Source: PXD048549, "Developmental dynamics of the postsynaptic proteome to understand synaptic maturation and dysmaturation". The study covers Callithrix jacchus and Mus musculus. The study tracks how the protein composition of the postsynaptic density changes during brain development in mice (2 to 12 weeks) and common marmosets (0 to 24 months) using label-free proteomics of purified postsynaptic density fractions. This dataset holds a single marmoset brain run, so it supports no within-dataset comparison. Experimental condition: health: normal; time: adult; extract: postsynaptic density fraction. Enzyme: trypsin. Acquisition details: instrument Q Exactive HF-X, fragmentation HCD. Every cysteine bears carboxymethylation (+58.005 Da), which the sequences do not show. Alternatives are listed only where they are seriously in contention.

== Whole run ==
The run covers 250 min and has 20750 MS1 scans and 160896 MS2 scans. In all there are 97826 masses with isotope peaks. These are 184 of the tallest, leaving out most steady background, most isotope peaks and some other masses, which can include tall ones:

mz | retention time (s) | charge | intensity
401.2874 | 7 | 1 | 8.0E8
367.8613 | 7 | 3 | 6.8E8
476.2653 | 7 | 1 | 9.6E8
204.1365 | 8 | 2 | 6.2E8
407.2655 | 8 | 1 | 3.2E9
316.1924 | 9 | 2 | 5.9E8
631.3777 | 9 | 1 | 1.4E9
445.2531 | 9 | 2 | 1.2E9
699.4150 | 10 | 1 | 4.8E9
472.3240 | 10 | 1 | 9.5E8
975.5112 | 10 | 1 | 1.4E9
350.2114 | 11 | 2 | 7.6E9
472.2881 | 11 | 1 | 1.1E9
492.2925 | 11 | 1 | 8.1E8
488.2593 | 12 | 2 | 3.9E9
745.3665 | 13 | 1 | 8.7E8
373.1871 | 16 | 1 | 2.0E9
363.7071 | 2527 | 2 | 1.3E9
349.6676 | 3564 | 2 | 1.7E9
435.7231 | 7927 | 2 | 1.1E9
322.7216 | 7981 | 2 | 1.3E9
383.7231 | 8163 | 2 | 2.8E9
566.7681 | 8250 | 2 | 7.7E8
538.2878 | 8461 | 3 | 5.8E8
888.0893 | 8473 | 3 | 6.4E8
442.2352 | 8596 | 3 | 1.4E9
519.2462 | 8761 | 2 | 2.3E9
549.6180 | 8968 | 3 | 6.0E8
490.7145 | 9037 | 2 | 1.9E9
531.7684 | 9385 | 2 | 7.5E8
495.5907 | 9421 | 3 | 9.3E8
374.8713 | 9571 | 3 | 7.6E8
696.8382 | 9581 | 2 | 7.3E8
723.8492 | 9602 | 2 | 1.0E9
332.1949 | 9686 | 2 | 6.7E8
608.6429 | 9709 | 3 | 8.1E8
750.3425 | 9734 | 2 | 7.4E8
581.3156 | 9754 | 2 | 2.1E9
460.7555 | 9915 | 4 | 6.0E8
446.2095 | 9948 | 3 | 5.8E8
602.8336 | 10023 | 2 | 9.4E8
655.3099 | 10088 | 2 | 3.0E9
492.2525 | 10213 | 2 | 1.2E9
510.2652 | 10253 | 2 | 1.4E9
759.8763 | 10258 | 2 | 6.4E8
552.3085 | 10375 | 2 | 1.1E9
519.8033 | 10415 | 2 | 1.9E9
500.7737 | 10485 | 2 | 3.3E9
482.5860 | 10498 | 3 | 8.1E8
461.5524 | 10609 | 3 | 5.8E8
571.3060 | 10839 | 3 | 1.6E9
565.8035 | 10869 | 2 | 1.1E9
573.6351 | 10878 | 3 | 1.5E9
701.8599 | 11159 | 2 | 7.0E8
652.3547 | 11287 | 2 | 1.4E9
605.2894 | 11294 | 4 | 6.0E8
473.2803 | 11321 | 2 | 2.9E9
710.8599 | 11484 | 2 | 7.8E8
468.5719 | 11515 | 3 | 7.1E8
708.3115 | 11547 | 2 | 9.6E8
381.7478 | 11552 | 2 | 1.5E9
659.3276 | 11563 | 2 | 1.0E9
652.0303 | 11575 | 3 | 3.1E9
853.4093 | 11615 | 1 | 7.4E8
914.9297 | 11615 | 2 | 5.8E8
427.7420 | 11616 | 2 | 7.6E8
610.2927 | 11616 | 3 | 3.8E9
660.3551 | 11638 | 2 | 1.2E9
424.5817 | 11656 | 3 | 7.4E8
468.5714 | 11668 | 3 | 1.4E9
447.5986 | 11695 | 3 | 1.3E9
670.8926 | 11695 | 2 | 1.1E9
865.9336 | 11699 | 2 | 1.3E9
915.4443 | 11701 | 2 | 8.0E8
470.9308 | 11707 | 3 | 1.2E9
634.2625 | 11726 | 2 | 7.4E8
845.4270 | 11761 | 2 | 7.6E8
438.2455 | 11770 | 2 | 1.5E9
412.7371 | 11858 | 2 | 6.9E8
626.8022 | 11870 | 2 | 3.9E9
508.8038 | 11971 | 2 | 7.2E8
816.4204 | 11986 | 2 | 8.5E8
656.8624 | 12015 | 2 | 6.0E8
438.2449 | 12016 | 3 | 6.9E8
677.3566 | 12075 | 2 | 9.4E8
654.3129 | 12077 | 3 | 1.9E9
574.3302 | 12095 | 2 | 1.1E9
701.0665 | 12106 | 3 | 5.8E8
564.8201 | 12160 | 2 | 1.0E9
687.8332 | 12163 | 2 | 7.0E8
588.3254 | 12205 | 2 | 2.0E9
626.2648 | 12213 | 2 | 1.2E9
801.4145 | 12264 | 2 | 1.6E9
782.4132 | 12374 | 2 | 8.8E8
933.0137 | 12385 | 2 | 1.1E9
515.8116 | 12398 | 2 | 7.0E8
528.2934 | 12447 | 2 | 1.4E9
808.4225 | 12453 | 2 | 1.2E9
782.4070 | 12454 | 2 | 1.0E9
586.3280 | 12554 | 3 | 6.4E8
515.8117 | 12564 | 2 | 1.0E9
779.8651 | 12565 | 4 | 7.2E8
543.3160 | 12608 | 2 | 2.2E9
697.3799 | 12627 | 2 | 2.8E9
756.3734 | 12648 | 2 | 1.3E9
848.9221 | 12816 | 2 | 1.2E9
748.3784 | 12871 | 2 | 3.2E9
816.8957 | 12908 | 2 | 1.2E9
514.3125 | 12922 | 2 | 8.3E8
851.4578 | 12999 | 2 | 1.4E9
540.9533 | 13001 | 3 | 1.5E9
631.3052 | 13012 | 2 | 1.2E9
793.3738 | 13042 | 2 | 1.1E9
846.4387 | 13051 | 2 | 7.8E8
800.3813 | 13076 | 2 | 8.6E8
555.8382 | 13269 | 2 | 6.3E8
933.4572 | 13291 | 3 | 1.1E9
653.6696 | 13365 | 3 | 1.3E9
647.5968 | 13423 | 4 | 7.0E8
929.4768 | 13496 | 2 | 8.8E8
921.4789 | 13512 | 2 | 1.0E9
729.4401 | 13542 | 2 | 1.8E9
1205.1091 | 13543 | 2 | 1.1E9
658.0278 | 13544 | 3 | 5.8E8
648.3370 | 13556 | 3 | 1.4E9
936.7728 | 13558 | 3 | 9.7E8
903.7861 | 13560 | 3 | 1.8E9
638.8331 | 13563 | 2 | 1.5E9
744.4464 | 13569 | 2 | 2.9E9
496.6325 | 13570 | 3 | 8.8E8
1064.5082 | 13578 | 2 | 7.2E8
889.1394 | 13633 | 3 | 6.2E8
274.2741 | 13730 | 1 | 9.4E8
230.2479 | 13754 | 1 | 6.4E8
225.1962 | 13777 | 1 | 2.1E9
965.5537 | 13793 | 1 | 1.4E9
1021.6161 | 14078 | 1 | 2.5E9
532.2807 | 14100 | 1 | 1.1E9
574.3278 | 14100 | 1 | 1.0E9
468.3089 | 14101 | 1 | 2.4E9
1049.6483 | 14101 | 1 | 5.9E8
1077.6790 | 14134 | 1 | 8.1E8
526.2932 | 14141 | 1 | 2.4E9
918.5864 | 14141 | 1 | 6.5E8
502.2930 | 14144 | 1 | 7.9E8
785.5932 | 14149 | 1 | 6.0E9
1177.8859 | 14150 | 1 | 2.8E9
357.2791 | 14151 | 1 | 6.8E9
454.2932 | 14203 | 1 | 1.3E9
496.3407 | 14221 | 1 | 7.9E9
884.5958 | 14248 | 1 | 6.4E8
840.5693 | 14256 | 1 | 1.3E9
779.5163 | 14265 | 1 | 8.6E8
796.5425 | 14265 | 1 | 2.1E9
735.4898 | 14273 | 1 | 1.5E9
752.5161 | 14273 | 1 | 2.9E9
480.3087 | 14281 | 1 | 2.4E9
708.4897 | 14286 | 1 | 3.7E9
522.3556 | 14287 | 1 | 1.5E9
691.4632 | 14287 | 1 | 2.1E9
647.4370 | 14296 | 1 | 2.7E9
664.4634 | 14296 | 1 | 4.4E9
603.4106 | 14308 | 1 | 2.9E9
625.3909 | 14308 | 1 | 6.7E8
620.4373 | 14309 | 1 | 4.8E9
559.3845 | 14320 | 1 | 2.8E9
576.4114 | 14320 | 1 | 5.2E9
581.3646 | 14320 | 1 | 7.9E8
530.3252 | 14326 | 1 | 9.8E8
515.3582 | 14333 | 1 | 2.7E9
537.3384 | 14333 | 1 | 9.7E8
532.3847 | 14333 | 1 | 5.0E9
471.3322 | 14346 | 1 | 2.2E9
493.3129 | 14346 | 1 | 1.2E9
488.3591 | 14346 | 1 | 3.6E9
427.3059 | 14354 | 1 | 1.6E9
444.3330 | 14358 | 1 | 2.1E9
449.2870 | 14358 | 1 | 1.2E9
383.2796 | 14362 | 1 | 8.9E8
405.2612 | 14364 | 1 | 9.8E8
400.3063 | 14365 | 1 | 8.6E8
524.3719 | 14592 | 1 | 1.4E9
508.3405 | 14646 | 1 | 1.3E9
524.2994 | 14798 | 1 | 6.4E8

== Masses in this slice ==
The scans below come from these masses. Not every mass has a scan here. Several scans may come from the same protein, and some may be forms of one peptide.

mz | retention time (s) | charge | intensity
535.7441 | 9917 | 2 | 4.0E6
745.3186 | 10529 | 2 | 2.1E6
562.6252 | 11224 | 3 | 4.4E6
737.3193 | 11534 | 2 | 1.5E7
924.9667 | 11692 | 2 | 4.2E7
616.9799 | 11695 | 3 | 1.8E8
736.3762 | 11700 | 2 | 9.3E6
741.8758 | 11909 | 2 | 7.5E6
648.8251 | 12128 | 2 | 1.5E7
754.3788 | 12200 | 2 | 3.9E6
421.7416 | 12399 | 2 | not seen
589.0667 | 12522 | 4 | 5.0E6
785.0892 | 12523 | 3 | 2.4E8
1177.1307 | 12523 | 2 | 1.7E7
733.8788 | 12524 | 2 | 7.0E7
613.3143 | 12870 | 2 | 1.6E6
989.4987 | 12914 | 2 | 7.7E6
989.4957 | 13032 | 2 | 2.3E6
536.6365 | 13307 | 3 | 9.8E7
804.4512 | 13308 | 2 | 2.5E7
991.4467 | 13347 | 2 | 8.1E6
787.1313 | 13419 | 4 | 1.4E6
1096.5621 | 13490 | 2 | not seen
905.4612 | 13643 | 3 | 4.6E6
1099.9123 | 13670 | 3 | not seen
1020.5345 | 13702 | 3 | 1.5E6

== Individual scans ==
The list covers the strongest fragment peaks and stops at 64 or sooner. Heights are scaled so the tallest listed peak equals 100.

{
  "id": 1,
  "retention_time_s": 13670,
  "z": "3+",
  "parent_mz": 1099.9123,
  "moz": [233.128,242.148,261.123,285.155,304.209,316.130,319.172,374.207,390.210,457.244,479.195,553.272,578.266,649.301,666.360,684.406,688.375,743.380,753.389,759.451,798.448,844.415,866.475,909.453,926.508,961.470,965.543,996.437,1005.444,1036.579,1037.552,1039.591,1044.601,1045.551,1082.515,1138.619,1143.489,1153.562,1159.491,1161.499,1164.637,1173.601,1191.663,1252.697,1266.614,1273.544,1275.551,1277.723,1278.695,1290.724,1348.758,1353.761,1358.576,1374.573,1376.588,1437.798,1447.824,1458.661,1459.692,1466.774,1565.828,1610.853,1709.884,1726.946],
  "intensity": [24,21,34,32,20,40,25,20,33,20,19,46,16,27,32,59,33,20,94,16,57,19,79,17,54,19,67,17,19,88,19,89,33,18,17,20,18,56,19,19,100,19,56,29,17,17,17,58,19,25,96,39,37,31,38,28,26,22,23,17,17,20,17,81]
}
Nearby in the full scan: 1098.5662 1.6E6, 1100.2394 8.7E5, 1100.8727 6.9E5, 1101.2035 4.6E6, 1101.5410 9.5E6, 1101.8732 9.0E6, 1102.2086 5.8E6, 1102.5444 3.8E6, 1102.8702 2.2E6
Fragment ions: 684.406: y6 | 798.448: y7 | 926.508: y8 | 1039.591: y9 | 1252.697: y11 | 1353.761: y12 | 1726.946: y15 | 285.155: b3 | 844.415: b8 | 1458.661: b13 | 374.207: IPY internal
Proposed peptide: GQVLSVCVEEENIIPYITNVLQNPDLALR
Probability: 0.90

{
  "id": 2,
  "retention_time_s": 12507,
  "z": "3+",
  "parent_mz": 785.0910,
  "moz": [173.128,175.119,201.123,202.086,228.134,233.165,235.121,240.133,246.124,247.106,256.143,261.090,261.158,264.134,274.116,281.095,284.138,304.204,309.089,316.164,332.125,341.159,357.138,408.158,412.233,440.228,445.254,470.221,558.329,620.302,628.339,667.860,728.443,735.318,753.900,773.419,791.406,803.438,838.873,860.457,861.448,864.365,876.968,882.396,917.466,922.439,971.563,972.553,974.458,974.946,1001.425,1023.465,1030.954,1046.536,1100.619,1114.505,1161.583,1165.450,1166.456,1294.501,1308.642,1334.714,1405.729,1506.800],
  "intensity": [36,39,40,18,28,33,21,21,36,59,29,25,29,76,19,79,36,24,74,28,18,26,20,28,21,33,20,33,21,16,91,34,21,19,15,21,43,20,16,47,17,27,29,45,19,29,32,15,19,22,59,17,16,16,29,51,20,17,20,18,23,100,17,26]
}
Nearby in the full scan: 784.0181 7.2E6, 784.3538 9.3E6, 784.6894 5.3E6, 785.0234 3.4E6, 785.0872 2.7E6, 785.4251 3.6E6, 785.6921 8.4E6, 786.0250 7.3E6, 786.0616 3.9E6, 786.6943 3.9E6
Fragment ions: 175.119: y1 | 445.254: y4 | 558.329: y5 | 728.443: y7 | 971.563: y10 | 1100.619: y11 | 1334.714: y13 | 667.860: y13 2+ | 1405.729: y14 | 1506.800: y15 | 753.900: y15 2+ | 803.438: y16 2+ | 876.968: y17 2+ | 201.123: b2 | 240.133: b3-H2O | 470.221: b5-H2O | 173.128: a2
Proposed peptide: ISGETIFVTAPHEATAGIIGVNR
Probability: 0.99

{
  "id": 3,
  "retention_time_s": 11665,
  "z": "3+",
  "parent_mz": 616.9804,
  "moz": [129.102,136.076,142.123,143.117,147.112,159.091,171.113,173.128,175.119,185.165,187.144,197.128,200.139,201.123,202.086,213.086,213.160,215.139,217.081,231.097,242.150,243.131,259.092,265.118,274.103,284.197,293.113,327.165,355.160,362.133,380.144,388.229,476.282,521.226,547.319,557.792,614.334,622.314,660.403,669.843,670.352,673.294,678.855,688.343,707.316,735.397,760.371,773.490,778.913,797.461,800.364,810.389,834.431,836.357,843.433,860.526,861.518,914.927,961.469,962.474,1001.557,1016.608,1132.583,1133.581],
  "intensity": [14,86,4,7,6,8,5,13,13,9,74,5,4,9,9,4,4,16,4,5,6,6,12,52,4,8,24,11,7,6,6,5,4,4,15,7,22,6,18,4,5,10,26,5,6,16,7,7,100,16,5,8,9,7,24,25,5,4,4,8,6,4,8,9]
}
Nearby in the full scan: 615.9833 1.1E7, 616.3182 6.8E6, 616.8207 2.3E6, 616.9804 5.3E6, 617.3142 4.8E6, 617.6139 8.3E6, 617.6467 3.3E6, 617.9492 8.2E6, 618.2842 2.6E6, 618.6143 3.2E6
Fragment ions: 175.119: y1 | 797.461: y7 | 557.792: y9 2+ | 614.334: y10 2+ | 678.855: y11 2+ | 735.397: y12 2+ | 778.913: y13 2+ | 843.433: y14 2+ | 293.113: b2 | 380.144: b3 | 669.843: y11-H2O 2+ | 834.431: y14-H2O 2+ | 362.133: b3-H2O | 265.118: a2 | 173.128: SL-CO internal | 185.165: VL-CO internal | 197.128: PV internal | 201.123: SL internal | 213.160: VL internal | 215.139: LE-CO internal | 217.081: ES internal | 242.150: LQ internal | 243.131: LE internal | 136.076: imm. Y
Proposed peptide: YESLELCRPVLQQGR
Probability: 0.99

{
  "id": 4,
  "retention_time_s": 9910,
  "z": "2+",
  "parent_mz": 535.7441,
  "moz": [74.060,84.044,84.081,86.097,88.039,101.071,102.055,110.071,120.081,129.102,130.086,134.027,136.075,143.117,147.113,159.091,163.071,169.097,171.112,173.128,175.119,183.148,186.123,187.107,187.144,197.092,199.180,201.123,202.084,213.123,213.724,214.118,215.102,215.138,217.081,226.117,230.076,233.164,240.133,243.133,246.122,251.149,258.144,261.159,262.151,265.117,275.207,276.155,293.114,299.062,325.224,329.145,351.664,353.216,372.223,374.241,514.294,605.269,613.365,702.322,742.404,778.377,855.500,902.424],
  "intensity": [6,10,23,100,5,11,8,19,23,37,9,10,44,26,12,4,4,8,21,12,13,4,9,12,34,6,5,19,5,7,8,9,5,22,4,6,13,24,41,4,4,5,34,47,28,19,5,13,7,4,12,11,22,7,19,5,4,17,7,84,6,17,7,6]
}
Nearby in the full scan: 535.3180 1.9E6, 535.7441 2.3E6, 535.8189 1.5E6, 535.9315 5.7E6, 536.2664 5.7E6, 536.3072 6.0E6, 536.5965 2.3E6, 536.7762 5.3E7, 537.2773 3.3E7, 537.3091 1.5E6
Fragment ions: nothing assigned
Proposed peptide: no confident match

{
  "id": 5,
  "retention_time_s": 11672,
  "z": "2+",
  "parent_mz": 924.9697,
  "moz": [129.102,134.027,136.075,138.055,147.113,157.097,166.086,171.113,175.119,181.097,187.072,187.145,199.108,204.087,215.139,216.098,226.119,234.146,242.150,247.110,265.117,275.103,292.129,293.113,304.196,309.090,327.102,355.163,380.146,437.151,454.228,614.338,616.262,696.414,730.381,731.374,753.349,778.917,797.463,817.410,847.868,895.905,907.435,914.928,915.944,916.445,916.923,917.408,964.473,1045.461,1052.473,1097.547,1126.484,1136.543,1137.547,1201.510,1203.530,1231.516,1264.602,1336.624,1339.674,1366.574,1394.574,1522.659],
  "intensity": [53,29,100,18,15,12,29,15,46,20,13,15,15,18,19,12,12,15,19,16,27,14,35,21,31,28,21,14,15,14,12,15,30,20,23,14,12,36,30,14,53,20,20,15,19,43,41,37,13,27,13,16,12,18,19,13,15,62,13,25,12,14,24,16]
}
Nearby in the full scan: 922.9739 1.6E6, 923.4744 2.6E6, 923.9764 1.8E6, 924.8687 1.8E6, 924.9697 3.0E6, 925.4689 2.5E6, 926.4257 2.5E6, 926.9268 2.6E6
The same neutral mass as scan 3, in a different charge state and at about the same time. The peaks in common include scan 3's b2, b3, y1, y7, y10 2+ and y13 2+.
Fragment ions: 175.119: y1 | 797.463: y7 | 614.338: y10 2+ | 778.917: y13 2+ | 293.113: b2 | 380.146: b3 | 1052.473: b8 | 1097.547: y9-NH3 | 1339.674: y11-NH3 | 275.103: b2-H2O | 265.117: a2 | 916.445: prec-NH3 2+ | 136.075: imm. Y
Proposed peptide: YESLELCRPVLQQGR
Probability: 0.90

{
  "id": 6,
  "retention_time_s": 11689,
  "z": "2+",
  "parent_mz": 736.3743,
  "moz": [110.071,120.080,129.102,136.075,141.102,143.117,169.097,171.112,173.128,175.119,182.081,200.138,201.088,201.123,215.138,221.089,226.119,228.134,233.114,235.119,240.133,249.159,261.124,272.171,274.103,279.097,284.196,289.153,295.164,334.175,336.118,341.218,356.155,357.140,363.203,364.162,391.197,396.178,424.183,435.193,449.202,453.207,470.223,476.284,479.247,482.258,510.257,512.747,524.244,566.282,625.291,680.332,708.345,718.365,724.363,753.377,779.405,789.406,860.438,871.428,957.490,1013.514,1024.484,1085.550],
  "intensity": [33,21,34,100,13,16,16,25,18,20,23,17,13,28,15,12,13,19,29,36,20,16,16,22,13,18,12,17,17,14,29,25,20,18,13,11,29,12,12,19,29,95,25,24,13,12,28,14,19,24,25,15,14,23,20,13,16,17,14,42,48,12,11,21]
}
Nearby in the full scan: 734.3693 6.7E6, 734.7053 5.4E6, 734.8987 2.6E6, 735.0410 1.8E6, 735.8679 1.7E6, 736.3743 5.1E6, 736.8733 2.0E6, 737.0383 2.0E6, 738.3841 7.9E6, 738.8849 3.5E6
Compared with scan 2, this peptide measures about 881.52 Da lighter. Shared peaks include that scan's b2. Shifted by that mass: that scan's y13 to 453.207 (y4 here), y15 to 625.291 (y6 here).
Fragment ions: 356.155: y3 | 453.207: y4 | 524.244: y5 | 625.291: y6 | 724.363: y7 | 871.428: y8 | 1085.550: y10 | 201.123: b2 | 201.088: y2-H2O | 435.193: y4-H2O | 240.133: b3-H2O | 470.223: b5-H2O | 173.128: a2 | 274.103: SGE internal | 364.162: PHE internal | 110.071: imm. H | 120.080: imm. F
Proposed peptide: ISGETIFVTAPHEA
Probability: 0.99

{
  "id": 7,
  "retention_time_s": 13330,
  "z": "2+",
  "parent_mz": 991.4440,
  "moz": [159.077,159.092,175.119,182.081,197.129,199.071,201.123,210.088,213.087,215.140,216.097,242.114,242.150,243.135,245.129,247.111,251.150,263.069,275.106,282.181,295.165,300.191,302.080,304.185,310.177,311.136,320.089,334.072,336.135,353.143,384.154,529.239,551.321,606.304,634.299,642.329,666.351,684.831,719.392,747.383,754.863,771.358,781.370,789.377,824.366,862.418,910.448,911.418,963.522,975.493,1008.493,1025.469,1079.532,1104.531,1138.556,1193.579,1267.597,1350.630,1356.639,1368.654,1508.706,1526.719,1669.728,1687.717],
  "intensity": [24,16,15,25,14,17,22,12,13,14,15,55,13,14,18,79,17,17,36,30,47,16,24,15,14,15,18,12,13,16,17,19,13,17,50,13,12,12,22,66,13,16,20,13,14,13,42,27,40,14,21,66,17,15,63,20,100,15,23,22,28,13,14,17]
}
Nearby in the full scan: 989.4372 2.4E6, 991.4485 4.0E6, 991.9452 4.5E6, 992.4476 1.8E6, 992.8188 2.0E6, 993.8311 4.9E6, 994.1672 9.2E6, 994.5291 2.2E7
Fragment ions: 182.081: y1 | 295.165: y2 | 384.154: b3 | 634.299: b5 | 747.383: b6 | 910.448: b7 | 1025.469: b8 | 1138.556: b9 | 1267.597: b10 | 1368.654: b11 | 684.831: b11 2+ | 1526.719: b13 | 1687.717: b14 | 1350.630: b11-H2O | 1508.706: b13-H2O | 754.863: b13-H2O 2+ | 1669.728: b14-H2O | 606.304: a5 | 719.392: a6 | 302.080: GTC-H2O internal | 320.089: GTC internal | 529.239: HLYD internal
Proposed peptide: YGYIHLYDLETGTCIY
Probability: 0.99

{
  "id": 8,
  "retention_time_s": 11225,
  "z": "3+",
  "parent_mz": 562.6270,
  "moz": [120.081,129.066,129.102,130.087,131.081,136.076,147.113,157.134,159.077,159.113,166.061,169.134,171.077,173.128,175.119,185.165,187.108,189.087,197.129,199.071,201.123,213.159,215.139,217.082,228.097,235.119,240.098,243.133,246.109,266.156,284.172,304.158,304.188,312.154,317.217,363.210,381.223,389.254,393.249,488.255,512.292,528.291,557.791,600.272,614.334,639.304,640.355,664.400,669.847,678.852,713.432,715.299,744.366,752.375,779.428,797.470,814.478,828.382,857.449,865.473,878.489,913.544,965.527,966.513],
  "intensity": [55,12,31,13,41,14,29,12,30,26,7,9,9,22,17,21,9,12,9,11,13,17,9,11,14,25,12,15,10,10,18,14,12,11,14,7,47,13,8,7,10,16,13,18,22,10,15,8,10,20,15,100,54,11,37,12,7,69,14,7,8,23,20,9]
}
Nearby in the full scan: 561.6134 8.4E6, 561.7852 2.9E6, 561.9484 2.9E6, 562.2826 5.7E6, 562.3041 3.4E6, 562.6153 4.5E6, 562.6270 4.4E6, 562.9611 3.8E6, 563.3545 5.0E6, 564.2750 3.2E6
Relative to scan 3, the neutral mass is about 163.06 Da lighter. The peaks in common include that scan's y1, y9 2+, y10 2+ and y11 2+. Shifted by that mass: scan 3's b3 to 217.082 (b2 here).
Fragment ions: 175.119: y1 | 488.255: y4 | 557.791: y9 2+ | 614.334: y10 2+ | 678.852: y11 2+ | 217.082: b2 | 669.847: y11-H2O 2+ | 199.071: b2-H2O | 312.154: b3-H2O | 715.299: b6-H2O | 189.087: a2
Proposed peptide: ESLELCRPVLQQGR
Probability: 0.99

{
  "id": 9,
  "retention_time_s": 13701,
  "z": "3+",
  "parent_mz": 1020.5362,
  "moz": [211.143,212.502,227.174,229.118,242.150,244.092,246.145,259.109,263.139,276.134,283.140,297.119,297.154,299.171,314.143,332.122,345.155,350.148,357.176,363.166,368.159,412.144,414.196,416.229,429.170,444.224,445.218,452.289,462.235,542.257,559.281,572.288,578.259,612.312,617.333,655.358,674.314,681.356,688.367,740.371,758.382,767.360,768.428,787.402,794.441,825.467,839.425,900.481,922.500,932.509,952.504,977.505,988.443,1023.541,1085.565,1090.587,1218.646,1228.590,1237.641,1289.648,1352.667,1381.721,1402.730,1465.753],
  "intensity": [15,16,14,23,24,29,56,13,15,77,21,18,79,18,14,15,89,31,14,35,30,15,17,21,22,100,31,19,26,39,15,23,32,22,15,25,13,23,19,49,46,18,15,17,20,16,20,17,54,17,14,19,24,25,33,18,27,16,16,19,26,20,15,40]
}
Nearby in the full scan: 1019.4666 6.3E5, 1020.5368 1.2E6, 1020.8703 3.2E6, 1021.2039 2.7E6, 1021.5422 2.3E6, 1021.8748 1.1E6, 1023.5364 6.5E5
Fragment ions: 246.145: y2 | 674.314: y6 | 787.402: y7 | 900.481: y8 | 276.134: b2 | 363.166: b3 | 462.235: b4 | 559.281: b5 | 758.382: b7 | 1228.590: b12 | 229.118: y2-NH3 | 357.176: y3-NH3 | 414.196: y4-NH3 | 259.109: b2-NH3 | 345.155: b3-H2O | 444.224: b4-H2O | 542.257: b5-NH3 | 612.312: b6-H2O | 740.371: b7-H2O | 283.140: QPG internal | 297.154: PAQ internal | 299.171: GQL internal | 314.143: QGQ internal | 368.159: YFG internal | 429.170: DQGQ internal | 452.289: PLLQ internal
Proposed peptide: FQSVPAQPGQTSPLLQYFGILLDQGQLN
Probability: 0.90

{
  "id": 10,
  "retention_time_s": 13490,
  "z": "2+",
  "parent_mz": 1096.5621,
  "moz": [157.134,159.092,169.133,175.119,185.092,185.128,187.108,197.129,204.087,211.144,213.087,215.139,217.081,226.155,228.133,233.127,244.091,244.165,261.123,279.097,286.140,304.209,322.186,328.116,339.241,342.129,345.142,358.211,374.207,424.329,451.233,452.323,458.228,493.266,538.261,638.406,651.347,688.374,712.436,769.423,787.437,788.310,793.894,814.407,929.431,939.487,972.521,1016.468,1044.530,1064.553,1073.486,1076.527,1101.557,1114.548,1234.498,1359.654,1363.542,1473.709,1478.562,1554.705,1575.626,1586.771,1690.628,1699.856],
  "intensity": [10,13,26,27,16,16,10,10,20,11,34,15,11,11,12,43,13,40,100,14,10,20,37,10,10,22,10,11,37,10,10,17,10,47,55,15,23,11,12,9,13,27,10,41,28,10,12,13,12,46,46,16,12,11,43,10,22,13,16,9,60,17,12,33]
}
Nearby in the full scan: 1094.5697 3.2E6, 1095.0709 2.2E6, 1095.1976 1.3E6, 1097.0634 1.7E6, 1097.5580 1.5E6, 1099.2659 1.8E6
Fragment ions: 493.266: y4 | 712.436: b7 | 972.521: b9 | 1101.557: b10 | 1359.654: b12 | 1473.709: b13 | 1586.771: b14 | 793.894: b14 2+ | 1699.856: b15 | 215.139: y2-H2O
Proposed peptide: KGQVLSVCVEEENIIPYIT
Probability: 0.90

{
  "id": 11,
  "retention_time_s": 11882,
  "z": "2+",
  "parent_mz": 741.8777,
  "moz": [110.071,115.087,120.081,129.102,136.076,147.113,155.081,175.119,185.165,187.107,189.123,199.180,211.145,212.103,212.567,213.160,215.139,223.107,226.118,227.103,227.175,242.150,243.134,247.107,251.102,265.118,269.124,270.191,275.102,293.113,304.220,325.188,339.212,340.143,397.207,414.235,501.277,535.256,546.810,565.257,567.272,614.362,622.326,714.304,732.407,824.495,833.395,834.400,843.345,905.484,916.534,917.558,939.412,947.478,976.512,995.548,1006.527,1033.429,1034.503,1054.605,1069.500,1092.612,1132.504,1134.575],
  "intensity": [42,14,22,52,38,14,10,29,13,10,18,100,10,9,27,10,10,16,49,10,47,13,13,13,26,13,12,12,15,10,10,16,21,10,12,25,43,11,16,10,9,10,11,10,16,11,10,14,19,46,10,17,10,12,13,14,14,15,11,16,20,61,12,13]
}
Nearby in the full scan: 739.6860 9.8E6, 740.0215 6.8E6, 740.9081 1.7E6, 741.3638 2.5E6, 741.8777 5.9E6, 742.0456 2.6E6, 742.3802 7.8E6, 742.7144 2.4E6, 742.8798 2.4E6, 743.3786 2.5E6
Fragment ions: 189.123: y2 | 414.235: y4 | 622.326: y6 | 227.175: b2 | 1069.500: b9 | 535.256: b9 2+ | 397.207: y4-NH3 | 199.180: a2 | 340.143: MHA internal | 110.071: imm. H
Proposed peptide: LLEM(ox)NLMHAPQVA
Probability: 0.25
Other possibilities: LLEMNLM(ox)HAPQVA 0.10; something unlisted 0.65

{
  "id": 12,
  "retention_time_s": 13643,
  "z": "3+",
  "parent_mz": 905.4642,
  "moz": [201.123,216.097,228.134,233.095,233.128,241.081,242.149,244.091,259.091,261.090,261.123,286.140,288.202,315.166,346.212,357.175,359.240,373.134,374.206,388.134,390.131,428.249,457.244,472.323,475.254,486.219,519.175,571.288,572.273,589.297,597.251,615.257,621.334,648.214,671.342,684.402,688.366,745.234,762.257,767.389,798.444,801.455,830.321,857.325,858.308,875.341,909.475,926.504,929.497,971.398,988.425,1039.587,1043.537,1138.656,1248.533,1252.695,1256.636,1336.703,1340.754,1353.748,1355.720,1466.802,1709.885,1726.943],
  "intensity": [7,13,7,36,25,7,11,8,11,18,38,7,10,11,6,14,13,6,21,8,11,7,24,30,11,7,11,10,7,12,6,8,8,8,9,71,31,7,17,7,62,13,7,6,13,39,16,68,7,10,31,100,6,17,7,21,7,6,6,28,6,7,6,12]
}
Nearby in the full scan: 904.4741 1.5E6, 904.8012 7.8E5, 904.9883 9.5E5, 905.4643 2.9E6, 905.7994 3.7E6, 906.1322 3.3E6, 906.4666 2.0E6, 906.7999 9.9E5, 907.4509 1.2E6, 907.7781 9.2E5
Relative to scan 1, this peptide measures about 583.34 Da lighter. Shared peaks include that scan's y6, y7, y8, y9, y11, y12 and y15.
Fragment ions: 288.202: y2 | 359.240: y3 | 472.323: y4 | 684.402: y6 | 798.444: y7 | 926.504: y8 | 1039.587: y9 | 1138.656: y10 | 1252.695: y11 | 1353.748: y12 | 1726.943: y15 | 261.090: b2 | 390.131: b3 | 519.175: b4 | 648.214: b5 | 762.257: b6 | 875.341: b7 | 988.425: b8 | 1248.533: b10 | 909.475: y8-NH3 | 745.234: b6-NH3 | 857.325: b7-H2O | 858.308: b7-NH3 | 971.398: b8-NH3 | 233.095: a2 | 216.097: TN internal | 228.134: NI internal | 233.128: PY-CO internal | 241.081: EE-H2O internal | 242.149: LQ internal | 244.091: EN internal | 259.091: EE internal | 261.123: PY internal | 315.166: TNV internal | 357.175: ENI internal | 373.134: EEN internal | 374.206: IPY internal | 388.134: EEE internal | 428.249: ITNV internal | 475.254: PYIT internal | 486.219: EENI internal | 589.297: PYITN internal | 688.366: PYITNV internal
Proposed peptide: CVEEENIIPYITNVLQNPDLALR
Probability: 0.99

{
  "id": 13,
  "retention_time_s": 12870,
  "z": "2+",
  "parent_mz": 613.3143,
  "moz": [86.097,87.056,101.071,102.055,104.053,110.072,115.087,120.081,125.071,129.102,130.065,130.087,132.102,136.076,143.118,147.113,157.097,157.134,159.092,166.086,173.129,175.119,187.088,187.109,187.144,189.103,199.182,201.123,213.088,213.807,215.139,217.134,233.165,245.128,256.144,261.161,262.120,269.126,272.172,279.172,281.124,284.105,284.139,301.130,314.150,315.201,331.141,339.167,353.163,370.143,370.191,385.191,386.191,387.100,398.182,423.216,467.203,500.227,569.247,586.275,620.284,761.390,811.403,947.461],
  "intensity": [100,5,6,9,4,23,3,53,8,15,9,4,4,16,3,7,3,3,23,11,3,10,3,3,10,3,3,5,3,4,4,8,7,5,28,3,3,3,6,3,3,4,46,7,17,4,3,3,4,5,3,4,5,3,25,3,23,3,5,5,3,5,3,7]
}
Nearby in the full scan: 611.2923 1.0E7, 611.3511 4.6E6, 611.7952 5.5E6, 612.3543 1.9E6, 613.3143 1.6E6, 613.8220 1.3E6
Fragment ions: nothing assigned
Proposed peptide: unidentified

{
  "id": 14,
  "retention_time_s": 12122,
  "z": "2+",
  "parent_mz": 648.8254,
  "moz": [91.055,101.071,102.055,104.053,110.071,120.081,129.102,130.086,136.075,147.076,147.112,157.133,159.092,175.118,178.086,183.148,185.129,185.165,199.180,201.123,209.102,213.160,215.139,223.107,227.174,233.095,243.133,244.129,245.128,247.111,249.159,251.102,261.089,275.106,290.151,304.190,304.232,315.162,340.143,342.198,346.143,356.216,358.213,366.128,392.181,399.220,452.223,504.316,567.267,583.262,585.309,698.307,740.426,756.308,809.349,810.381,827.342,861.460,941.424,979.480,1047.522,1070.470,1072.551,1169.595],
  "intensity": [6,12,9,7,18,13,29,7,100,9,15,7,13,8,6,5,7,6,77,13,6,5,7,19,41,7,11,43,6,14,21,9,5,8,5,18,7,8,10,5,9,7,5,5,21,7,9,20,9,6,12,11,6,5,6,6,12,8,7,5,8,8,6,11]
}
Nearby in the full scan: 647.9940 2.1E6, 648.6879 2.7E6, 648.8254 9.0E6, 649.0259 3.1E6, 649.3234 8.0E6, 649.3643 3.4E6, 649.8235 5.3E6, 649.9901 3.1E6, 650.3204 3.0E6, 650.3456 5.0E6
Fragment ions: 147.076: y1 | 244.129: y2 | 315.162: y3 | 452.223: y4 | 583.262: y5 | 810.381: y7 | 941.424: y8 | 1070.470: y9 | 227.174: b2 | 356.216: b3 | 567.267: b10-NH3 2+ | 199.180: a2 | 340.143: MHA internal | 101.071: imm. Q | 102.055: imm. E | 104.053: imm. M | 110.071: imm. H
Proposed peptide: LLEMNLMHAPQ
Probability: 0.99

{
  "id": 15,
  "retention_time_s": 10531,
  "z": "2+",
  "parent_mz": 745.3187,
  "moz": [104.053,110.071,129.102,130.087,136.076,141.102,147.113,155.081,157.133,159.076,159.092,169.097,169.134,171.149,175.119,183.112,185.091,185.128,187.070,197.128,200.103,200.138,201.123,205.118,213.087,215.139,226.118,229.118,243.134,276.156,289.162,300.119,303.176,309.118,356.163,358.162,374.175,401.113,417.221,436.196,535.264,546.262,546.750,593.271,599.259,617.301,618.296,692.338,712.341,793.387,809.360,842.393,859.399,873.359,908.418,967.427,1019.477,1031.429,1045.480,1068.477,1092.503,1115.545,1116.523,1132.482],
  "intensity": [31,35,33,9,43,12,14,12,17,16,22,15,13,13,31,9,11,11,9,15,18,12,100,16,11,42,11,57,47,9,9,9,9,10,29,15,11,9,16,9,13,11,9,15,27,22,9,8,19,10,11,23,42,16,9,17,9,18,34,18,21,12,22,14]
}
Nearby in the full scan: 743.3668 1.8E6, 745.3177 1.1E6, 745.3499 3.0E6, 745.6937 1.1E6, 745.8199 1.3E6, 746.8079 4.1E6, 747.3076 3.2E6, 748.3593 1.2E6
Fragment ions: 175.119: y1 | 289.162: y2 | 436.196: y3 | 599.259: y4 | 712.341: y5 | 873.359: y6 | 1031.429: y8 | 1132.482: y9 | 229.118: b2 | 358.162: b3 | 535.264: y4-CH4SO | 809.360: y6-CH4SO | 967.427: y8-CH4SO | 1068.477: y9-CH4SO | 201.123: a2 | 104.053: imm. M | 136.076: imm. Y
Proposed peptide: DLETGTCIYM(ox)NR
Probability: 0.99

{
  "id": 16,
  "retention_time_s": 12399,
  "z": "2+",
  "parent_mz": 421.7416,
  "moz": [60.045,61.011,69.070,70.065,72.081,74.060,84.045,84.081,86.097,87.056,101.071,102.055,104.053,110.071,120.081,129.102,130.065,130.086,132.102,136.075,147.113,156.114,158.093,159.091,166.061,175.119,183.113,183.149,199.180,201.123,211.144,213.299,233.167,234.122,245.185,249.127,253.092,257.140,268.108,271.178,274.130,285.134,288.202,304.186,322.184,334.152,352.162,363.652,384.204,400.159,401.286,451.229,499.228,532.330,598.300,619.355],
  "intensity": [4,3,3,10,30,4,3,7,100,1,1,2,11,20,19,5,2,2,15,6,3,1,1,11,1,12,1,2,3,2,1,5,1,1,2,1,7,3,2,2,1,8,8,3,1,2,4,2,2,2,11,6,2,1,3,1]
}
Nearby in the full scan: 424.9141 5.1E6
Fragment ions: 132.102: y1 | 245.185: y2 | 253.092: b2 | 352.162: b3 | 451.229: b4 | 598.300: b5 | 334.152: b3-H2O | 72.081: imm. V | 86.097: imm. L/I | 110.071: imm. H | 120.081: imm. F
Proposed peptide: HDVVFLI
Probability: 0.55
Other possibilities: something unlisted 0.45

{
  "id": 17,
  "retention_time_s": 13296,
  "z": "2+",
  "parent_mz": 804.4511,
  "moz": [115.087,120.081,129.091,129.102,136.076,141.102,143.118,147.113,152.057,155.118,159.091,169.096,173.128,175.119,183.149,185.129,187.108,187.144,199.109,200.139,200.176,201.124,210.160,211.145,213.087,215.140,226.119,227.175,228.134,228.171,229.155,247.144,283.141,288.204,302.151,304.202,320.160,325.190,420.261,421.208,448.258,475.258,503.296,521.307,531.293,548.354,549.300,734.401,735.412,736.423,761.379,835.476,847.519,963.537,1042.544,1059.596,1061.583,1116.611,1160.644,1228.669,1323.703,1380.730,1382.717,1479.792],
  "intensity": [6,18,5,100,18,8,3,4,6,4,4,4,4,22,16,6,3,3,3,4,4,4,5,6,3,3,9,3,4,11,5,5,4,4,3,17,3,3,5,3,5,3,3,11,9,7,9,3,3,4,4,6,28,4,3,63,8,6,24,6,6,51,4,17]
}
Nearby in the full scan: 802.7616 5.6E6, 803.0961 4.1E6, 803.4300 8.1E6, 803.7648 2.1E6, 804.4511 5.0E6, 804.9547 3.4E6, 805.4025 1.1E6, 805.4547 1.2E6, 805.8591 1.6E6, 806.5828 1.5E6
Fragment ions: 175.119: y1 | 288.204: y2 | 548.354: y4 | 847.519: y6 | 1059.596: y8 | 1160.644: y9 | 1323.703: y10 | 1380.730: y11 | 1479.792: y12 | 228.171: b2 | 448.258: b4 | 549.300: b5 | 761.379: b7 | 521.307: y8-H2O 2+ | 210.160: b2-H2O | 211.145: b2-NH3 | 531.293: b5-H2O | 1042.544: b9-H2O | 200.176: a2 | 420.261: a4 | 199.109: TP internal | 213.087: PD internal | 227.175: LL internal | 320.160: VGY internal | 421.208: VGYT internal | 120.081: imm. F | 136.076: imm. Y | 159.091: imm. W
Proposed peptide: KVGYTPDWIFLLR
Probability: 0.99

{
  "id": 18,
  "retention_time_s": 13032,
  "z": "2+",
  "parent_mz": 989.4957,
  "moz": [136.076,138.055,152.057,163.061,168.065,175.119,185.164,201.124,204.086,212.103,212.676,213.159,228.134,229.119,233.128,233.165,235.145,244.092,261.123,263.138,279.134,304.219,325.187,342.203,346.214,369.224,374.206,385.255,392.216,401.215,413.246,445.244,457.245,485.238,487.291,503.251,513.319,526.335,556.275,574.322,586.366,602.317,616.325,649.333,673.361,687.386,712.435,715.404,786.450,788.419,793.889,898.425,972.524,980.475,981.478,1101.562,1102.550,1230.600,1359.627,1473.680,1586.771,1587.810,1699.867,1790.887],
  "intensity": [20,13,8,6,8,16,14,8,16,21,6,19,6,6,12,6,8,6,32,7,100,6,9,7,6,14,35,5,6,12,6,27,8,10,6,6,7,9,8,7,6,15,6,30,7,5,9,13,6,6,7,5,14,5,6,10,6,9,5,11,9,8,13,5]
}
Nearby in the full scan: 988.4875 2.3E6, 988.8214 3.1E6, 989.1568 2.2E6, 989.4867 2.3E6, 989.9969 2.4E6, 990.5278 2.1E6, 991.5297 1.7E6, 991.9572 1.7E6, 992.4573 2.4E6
Compared with scan 10, this peptide measures about 214.13 Da lighter. Recurring here: scan 10's b7, b9, b10, b12, b13, b14, b14 2+ and b15. Moved by the same mass: scan 10's y4 to 279.134 (y2 here).
Fragment ions: 279.134: y2 | 392.216: y3 | 413.246: b4 | 526.335: b5 | 712.435: b7 | 972.524: b9 | 1101.562: b10 | 1230.600: b11 | 1359.627: b12 | 1473.680: b13 | 1586.771: b14 | 793.889: b14 2+ | 1699.867: b15 | 261.123: y2-H2O | 374.206: y3-H2O | 487.291: y4-H2O | 602.317: y5-NH3 | 385.255: a4 | 980.475: prec-H2O 2+ | 136.076: imm. Y
Proposed peptide: KGQVLSVCVEEENIIPY
Probability: 0.99

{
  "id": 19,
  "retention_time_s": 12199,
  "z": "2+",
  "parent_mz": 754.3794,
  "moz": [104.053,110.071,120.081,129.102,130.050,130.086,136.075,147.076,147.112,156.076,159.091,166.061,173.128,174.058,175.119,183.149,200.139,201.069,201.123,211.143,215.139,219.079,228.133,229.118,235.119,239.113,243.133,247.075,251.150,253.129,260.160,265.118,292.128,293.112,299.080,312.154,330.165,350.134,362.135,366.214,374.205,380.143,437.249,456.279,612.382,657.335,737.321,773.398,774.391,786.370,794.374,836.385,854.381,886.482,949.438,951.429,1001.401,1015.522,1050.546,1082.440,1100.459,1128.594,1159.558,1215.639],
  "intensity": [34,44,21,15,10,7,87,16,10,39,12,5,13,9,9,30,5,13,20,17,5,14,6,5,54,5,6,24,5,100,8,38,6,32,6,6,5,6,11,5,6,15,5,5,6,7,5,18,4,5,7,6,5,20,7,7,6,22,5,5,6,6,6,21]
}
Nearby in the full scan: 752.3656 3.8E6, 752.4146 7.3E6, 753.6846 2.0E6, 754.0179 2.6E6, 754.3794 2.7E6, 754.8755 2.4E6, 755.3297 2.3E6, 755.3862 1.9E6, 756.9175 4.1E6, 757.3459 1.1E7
Relative to scan 3, the neutral mass is about 341.18 Da lighter. Shared peaks include that scan's b2 and b3. Moved by the same mass: scan 3's y7 to 456.279 (y4 here).
Fragment ions: 147.076: y1 | 260.160: y2 | 456.279: y4 | 612.382: y5 | 773.398: y6 | 886.482: y7 | 1015.522: y8 | 1128.594: y9 | 1215.639: y10 | 293.112: b2 | 380.143: b3 | 130.050: y1-NH3 | 243.133: y2-NH3 | 362.135: b3-H2O | 265.118: a2 | 312.154: ESL-H2O internal | 330.165: ESL internal | 136.075: imm. Y
Proposed peptide: YESLELCRPVLQ
Probability: 0.99

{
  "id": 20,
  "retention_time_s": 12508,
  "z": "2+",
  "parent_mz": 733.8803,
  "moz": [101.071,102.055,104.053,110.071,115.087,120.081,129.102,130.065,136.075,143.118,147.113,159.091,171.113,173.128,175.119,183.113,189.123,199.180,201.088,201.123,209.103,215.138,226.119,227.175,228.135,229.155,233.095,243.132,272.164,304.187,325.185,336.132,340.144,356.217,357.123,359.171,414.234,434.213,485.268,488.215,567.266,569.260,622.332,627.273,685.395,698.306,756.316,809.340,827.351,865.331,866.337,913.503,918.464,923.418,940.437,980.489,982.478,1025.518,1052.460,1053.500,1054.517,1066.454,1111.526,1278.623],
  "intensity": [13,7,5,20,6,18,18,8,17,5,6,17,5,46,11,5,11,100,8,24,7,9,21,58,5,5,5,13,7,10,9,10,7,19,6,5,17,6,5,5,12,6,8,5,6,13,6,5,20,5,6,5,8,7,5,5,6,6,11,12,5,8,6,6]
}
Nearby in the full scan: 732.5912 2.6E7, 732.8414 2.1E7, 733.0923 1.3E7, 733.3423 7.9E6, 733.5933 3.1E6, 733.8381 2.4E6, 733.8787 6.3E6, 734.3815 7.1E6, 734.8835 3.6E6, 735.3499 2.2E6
Relative to scan 14, the neutral mass is about 170.11 Da heavier. The peaks in common include scan 14's b2 and b3. Shifted by that mass: scan 14's y2 to 414.234 (y4 here), y3 to 485.268 (y5 here), y4 to 622.332 (y6 here), y7 to 980.489 (y9 here), y8 to 1111.526 (y10 here).
Fragment ions: 189.123: y2 | 414.234: y4 | 485.268: y5 | 622.332: y6 | 980.489: y9 | 1111.526: y10 | 227.175: b2 | 356.217: b3 | 982.478: b8 | 1053.500: b9 | 1278.623: b11 | 171.113: y2-H2O | 567.266: b10-NH3 2+ | 199.180: a2 | 1025.518: a9 | 325.185: PQV internal | 340.144: MHA internal | 359.171: MNL internal | 434.213: HAPQ internal | 488.215: LEMN internal | 101.071: imm. Q | 102.055: imm. E | 104.053: imm. M | 110.071: imm. H
Proposed peptide: LLEMNLMHAPQVA
Probability: 0.99

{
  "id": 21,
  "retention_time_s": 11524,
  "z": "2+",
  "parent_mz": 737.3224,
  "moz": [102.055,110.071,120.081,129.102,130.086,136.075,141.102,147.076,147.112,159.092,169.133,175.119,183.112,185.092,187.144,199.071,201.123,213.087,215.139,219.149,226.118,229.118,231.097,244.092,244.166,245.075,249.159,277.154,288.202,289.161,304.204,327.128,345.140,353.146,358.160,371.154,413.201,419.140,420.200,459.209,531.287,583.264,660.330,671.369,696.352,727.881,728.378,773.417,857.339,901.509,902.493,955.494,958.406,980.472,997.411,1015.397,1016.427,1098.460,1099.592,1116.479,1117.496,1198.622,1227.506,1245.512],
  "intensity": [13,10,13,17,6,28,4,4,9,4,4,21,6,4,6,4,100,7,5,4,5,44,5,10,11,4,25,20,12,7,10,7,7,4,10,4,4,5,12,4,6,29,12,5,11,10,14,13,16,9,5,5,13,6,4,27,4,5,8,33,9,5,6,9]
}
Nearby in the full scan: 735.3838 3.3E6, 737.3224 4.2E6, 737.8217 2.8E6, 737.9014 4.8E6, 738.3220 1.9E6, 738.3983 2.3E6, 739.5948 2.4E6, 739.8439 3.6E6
Against scan 15, this peptide measures about 15.99 Da lighter. The peaks in common include scan 15's b2, b3, y1 and y2. Shifted by that mass: scan 15's y3 to 420.200, y4 to 583.264, y5 to 696.352, y9 to 1116.479.
Fragment ions: 175.119: y1 | 289.161: y2 | 420.200: y3 | 583.264: y4 | 696.352: y5 | 958.406: y7 | 1116.479: y9 | 1245.512: y10 | 229.118: b2 | 358.160: b3 | 459.209: b4 | 1098.460: y9-H2O | 1227.506: y10-H2O | 201.123: a2 | 213.087: ET-H2O internal | 231.097: ET internal | 249.159: IY-CO internal | 277.154: IY internal | 102.055: imm. E | 136.075: imm. Y
Proposed peptide: DLETGTCIYMNR
Probability: 0.99

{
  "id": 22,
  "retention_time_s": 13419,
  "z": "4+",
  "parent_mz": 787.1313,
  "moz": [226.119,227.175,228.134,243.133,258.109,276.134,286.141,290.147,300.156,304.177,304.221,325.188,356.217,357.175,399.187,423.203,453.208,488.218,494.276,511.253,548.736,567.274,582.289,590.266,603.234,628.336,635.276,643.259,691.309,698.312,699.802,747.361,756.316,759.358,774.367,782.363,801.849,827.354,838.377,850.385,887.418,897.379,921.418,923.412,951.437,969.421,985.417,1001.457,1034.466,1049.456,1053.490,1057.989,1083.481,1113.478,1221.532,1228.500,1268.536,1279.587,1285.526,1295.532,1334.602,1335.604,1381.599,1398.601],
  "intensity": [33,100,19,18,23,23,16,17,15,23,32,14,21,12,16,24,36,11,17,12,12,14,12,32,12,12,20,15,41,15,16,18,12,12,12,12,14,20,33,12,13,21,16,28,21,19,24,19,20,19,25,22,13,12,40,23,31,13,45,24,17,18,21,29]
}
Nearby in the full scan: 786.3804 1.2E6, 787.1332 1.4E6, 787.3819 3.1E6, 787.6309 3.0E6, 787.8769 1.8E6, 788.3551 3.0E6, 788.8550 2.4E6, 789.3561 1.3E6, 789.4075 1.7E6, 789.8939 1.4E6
Fragment ions: 290.147: y2 | 453.208: y3 | 590.266: y4 | 691.309: y5 | 838.377: y6 | 985.417: y7 | 1113.478: y8 | 1228.500: y9 | 1285.526: y10 | 643.259: y10 2+ | 1398.601: y11 | 699.802: y11 2+ | 227.175: b2 | 356.217: b3 | 921.418: y7-CH4SO | 548.736: y8-NH3 2+ | 1221.532: y10-CH4SO | 1334.602: y11-CH4SO | 1381.599: y11-NH3 | 567.274: b10-NH3 2+ | 258.109: ADA internal | 286.141: VAD internal | 300.156: DAI internal | 325.188: PQV internal | 357.175: VADA internal | 488.218: LEMN internal | 511.253: PQVAD internal | 582.289: PQVADA internal | 1335.604: y11-CH4SO M+1
Proposed peptide: LLEMNLMHAPQVADAILGN(deam)QM(ox)FTHYDR
Probability: 0.85
Other possibilities: something unlisted 0.15

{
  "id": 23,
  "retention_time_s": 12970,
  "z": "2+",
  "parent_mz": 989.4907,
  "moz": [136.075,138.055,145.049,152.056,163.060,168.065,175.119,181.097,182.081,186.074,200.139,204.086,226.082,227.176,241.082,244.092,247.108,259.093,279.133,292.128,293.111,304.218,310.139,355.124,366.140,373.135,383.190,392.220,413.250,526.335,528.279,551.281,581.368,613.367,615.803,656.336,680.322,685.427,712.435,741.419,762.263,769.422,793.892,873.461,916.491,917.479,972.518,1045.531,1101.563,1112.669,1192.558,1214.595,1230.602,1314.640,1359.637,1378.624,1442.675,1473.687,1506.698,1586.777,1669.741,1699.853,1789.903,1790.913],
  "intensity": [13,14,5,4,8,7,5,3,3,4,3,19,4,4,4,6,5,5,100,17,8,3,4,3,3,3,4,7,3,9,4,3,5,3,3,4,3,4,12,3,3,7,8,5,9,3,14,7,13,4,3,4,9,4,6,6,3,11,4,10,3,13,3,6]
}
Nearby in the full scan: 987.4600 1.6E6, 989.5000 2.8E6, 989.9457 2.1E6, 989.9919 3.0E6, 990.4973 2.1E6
Same precursor as scan 18. The peaks in common include scan 18's b11, b12, b13, b14, b14 2+, b15, y2 and y3.
Fragment ions: 182.081: y1 | 279.133: y2 | 392.220: y3 | 413.250: b4 | 526.335: b5 | 613.367: b6 | 712.435: b7 | 972.518: b9 | 1101.563: b10 | 551.281: b10 2+ | 1230.602: b11 | 615.803: b11 2+ | 1359.637: b12 | 680.322: b12 2+ | 1473.687: b13 | 1586.777: b14 | 793.892: b14 2+ | 1699.853: b15 | 226.082: EN-H2O internal | 227.176: II internal | 241.082: EE-H2O internal | 244.092: EN internal | 259.093: EE internal | 355.124: EEN-H2O internal | 373.135: EEN internal | 136.075: imm. Y
Proposed peptide: KGQVLSVCVEEENIIPY
Probability: 0.99

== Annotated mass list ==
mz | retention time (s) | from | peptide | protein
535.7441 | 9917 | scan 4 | unlabelled | -
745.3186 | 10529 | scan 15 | DLETGTCIYM(ox)NR | CLTC
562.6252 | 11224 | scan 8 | ESLELCRPVLQQGR | CLTC
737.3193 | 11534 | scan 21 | DLETGTCIYMNR | CLTC
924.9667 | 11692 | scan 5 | YESLELCRPVLQQGR | CLTC
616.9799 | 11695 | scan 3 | YESLELCRPVLQQGR | CLTC
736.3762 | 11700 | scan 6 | ISGETIFVTAPHEA | CLTC
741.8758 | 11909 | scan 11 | LLEM(ox)NLMHAPQVA (only a guess) | CLTC, if the peptide is right
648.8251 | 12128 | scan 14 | LLEMNLMHAPQ | CLTC
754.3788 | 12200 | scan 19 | YESLELCRPVLQ | CLTC
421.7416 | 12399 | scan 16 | HDVVFLI (uncertain) | CLTC, if the peptide is right
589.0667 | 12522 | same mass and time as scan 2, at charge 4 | ISGETIFVTAPHEATAGIIGVNR | CLTC
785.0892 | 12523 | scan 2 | ISGETIFVTAPHEATAGIIGVNR | CLTC
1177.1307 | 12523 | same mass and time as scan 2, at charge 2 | ISGETIFVTAPHEATAGIIGVNR | CLTC
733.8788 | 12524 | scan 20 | LLEMNLMHAPQVA | CLTC
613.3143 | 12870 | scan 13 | unlabelled | -
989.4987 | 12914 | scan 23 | KGQVLSVCVEEENIIPY | CLTC
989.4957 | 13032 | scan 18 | KGQVLSVCVEEENIIPY | CLTC
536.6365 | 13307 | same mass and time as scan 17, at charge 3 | KVGYTPDWIFLLR | CLTC
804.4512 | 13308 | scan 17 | KVGYTPDWIFLLR | CLTC
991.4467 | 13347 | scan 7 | YGYIHLYDLETGTCIY | CLTC
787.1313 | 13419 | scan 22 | LLEMNLMHAPQVADAILGN(deam)QM(ox)FTHYDR | CLTC
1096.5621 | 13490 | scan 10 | KGQVLSVCVEEENIIPYIT | CLTC
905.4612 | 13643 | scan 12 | CVEEENIIPYITNVLQNPDLALR | CLTC
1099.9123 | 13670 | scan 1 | GQVLSVCVEEENIIPYITNVLQNPDLALR | CLTC
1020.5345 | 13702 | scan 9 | FQSVPAQPGQTSPLLQYFGILLDQGQLN | CLTC

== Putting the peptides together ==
- Scans 1, 2, 3, 5, 6, 7, 8, 9, 10, 12, 14, 15, 17, 18, 19, 20, 21, 22 and 23: 16 peptides of Clathrin heavy chain (CLTC, A0A8I4A0I6). These scans cover residues 279-350, 401-428, 430-444, 507-519 and 584-610 of its 1686 residues. Scans 11 and 16 may belong here too.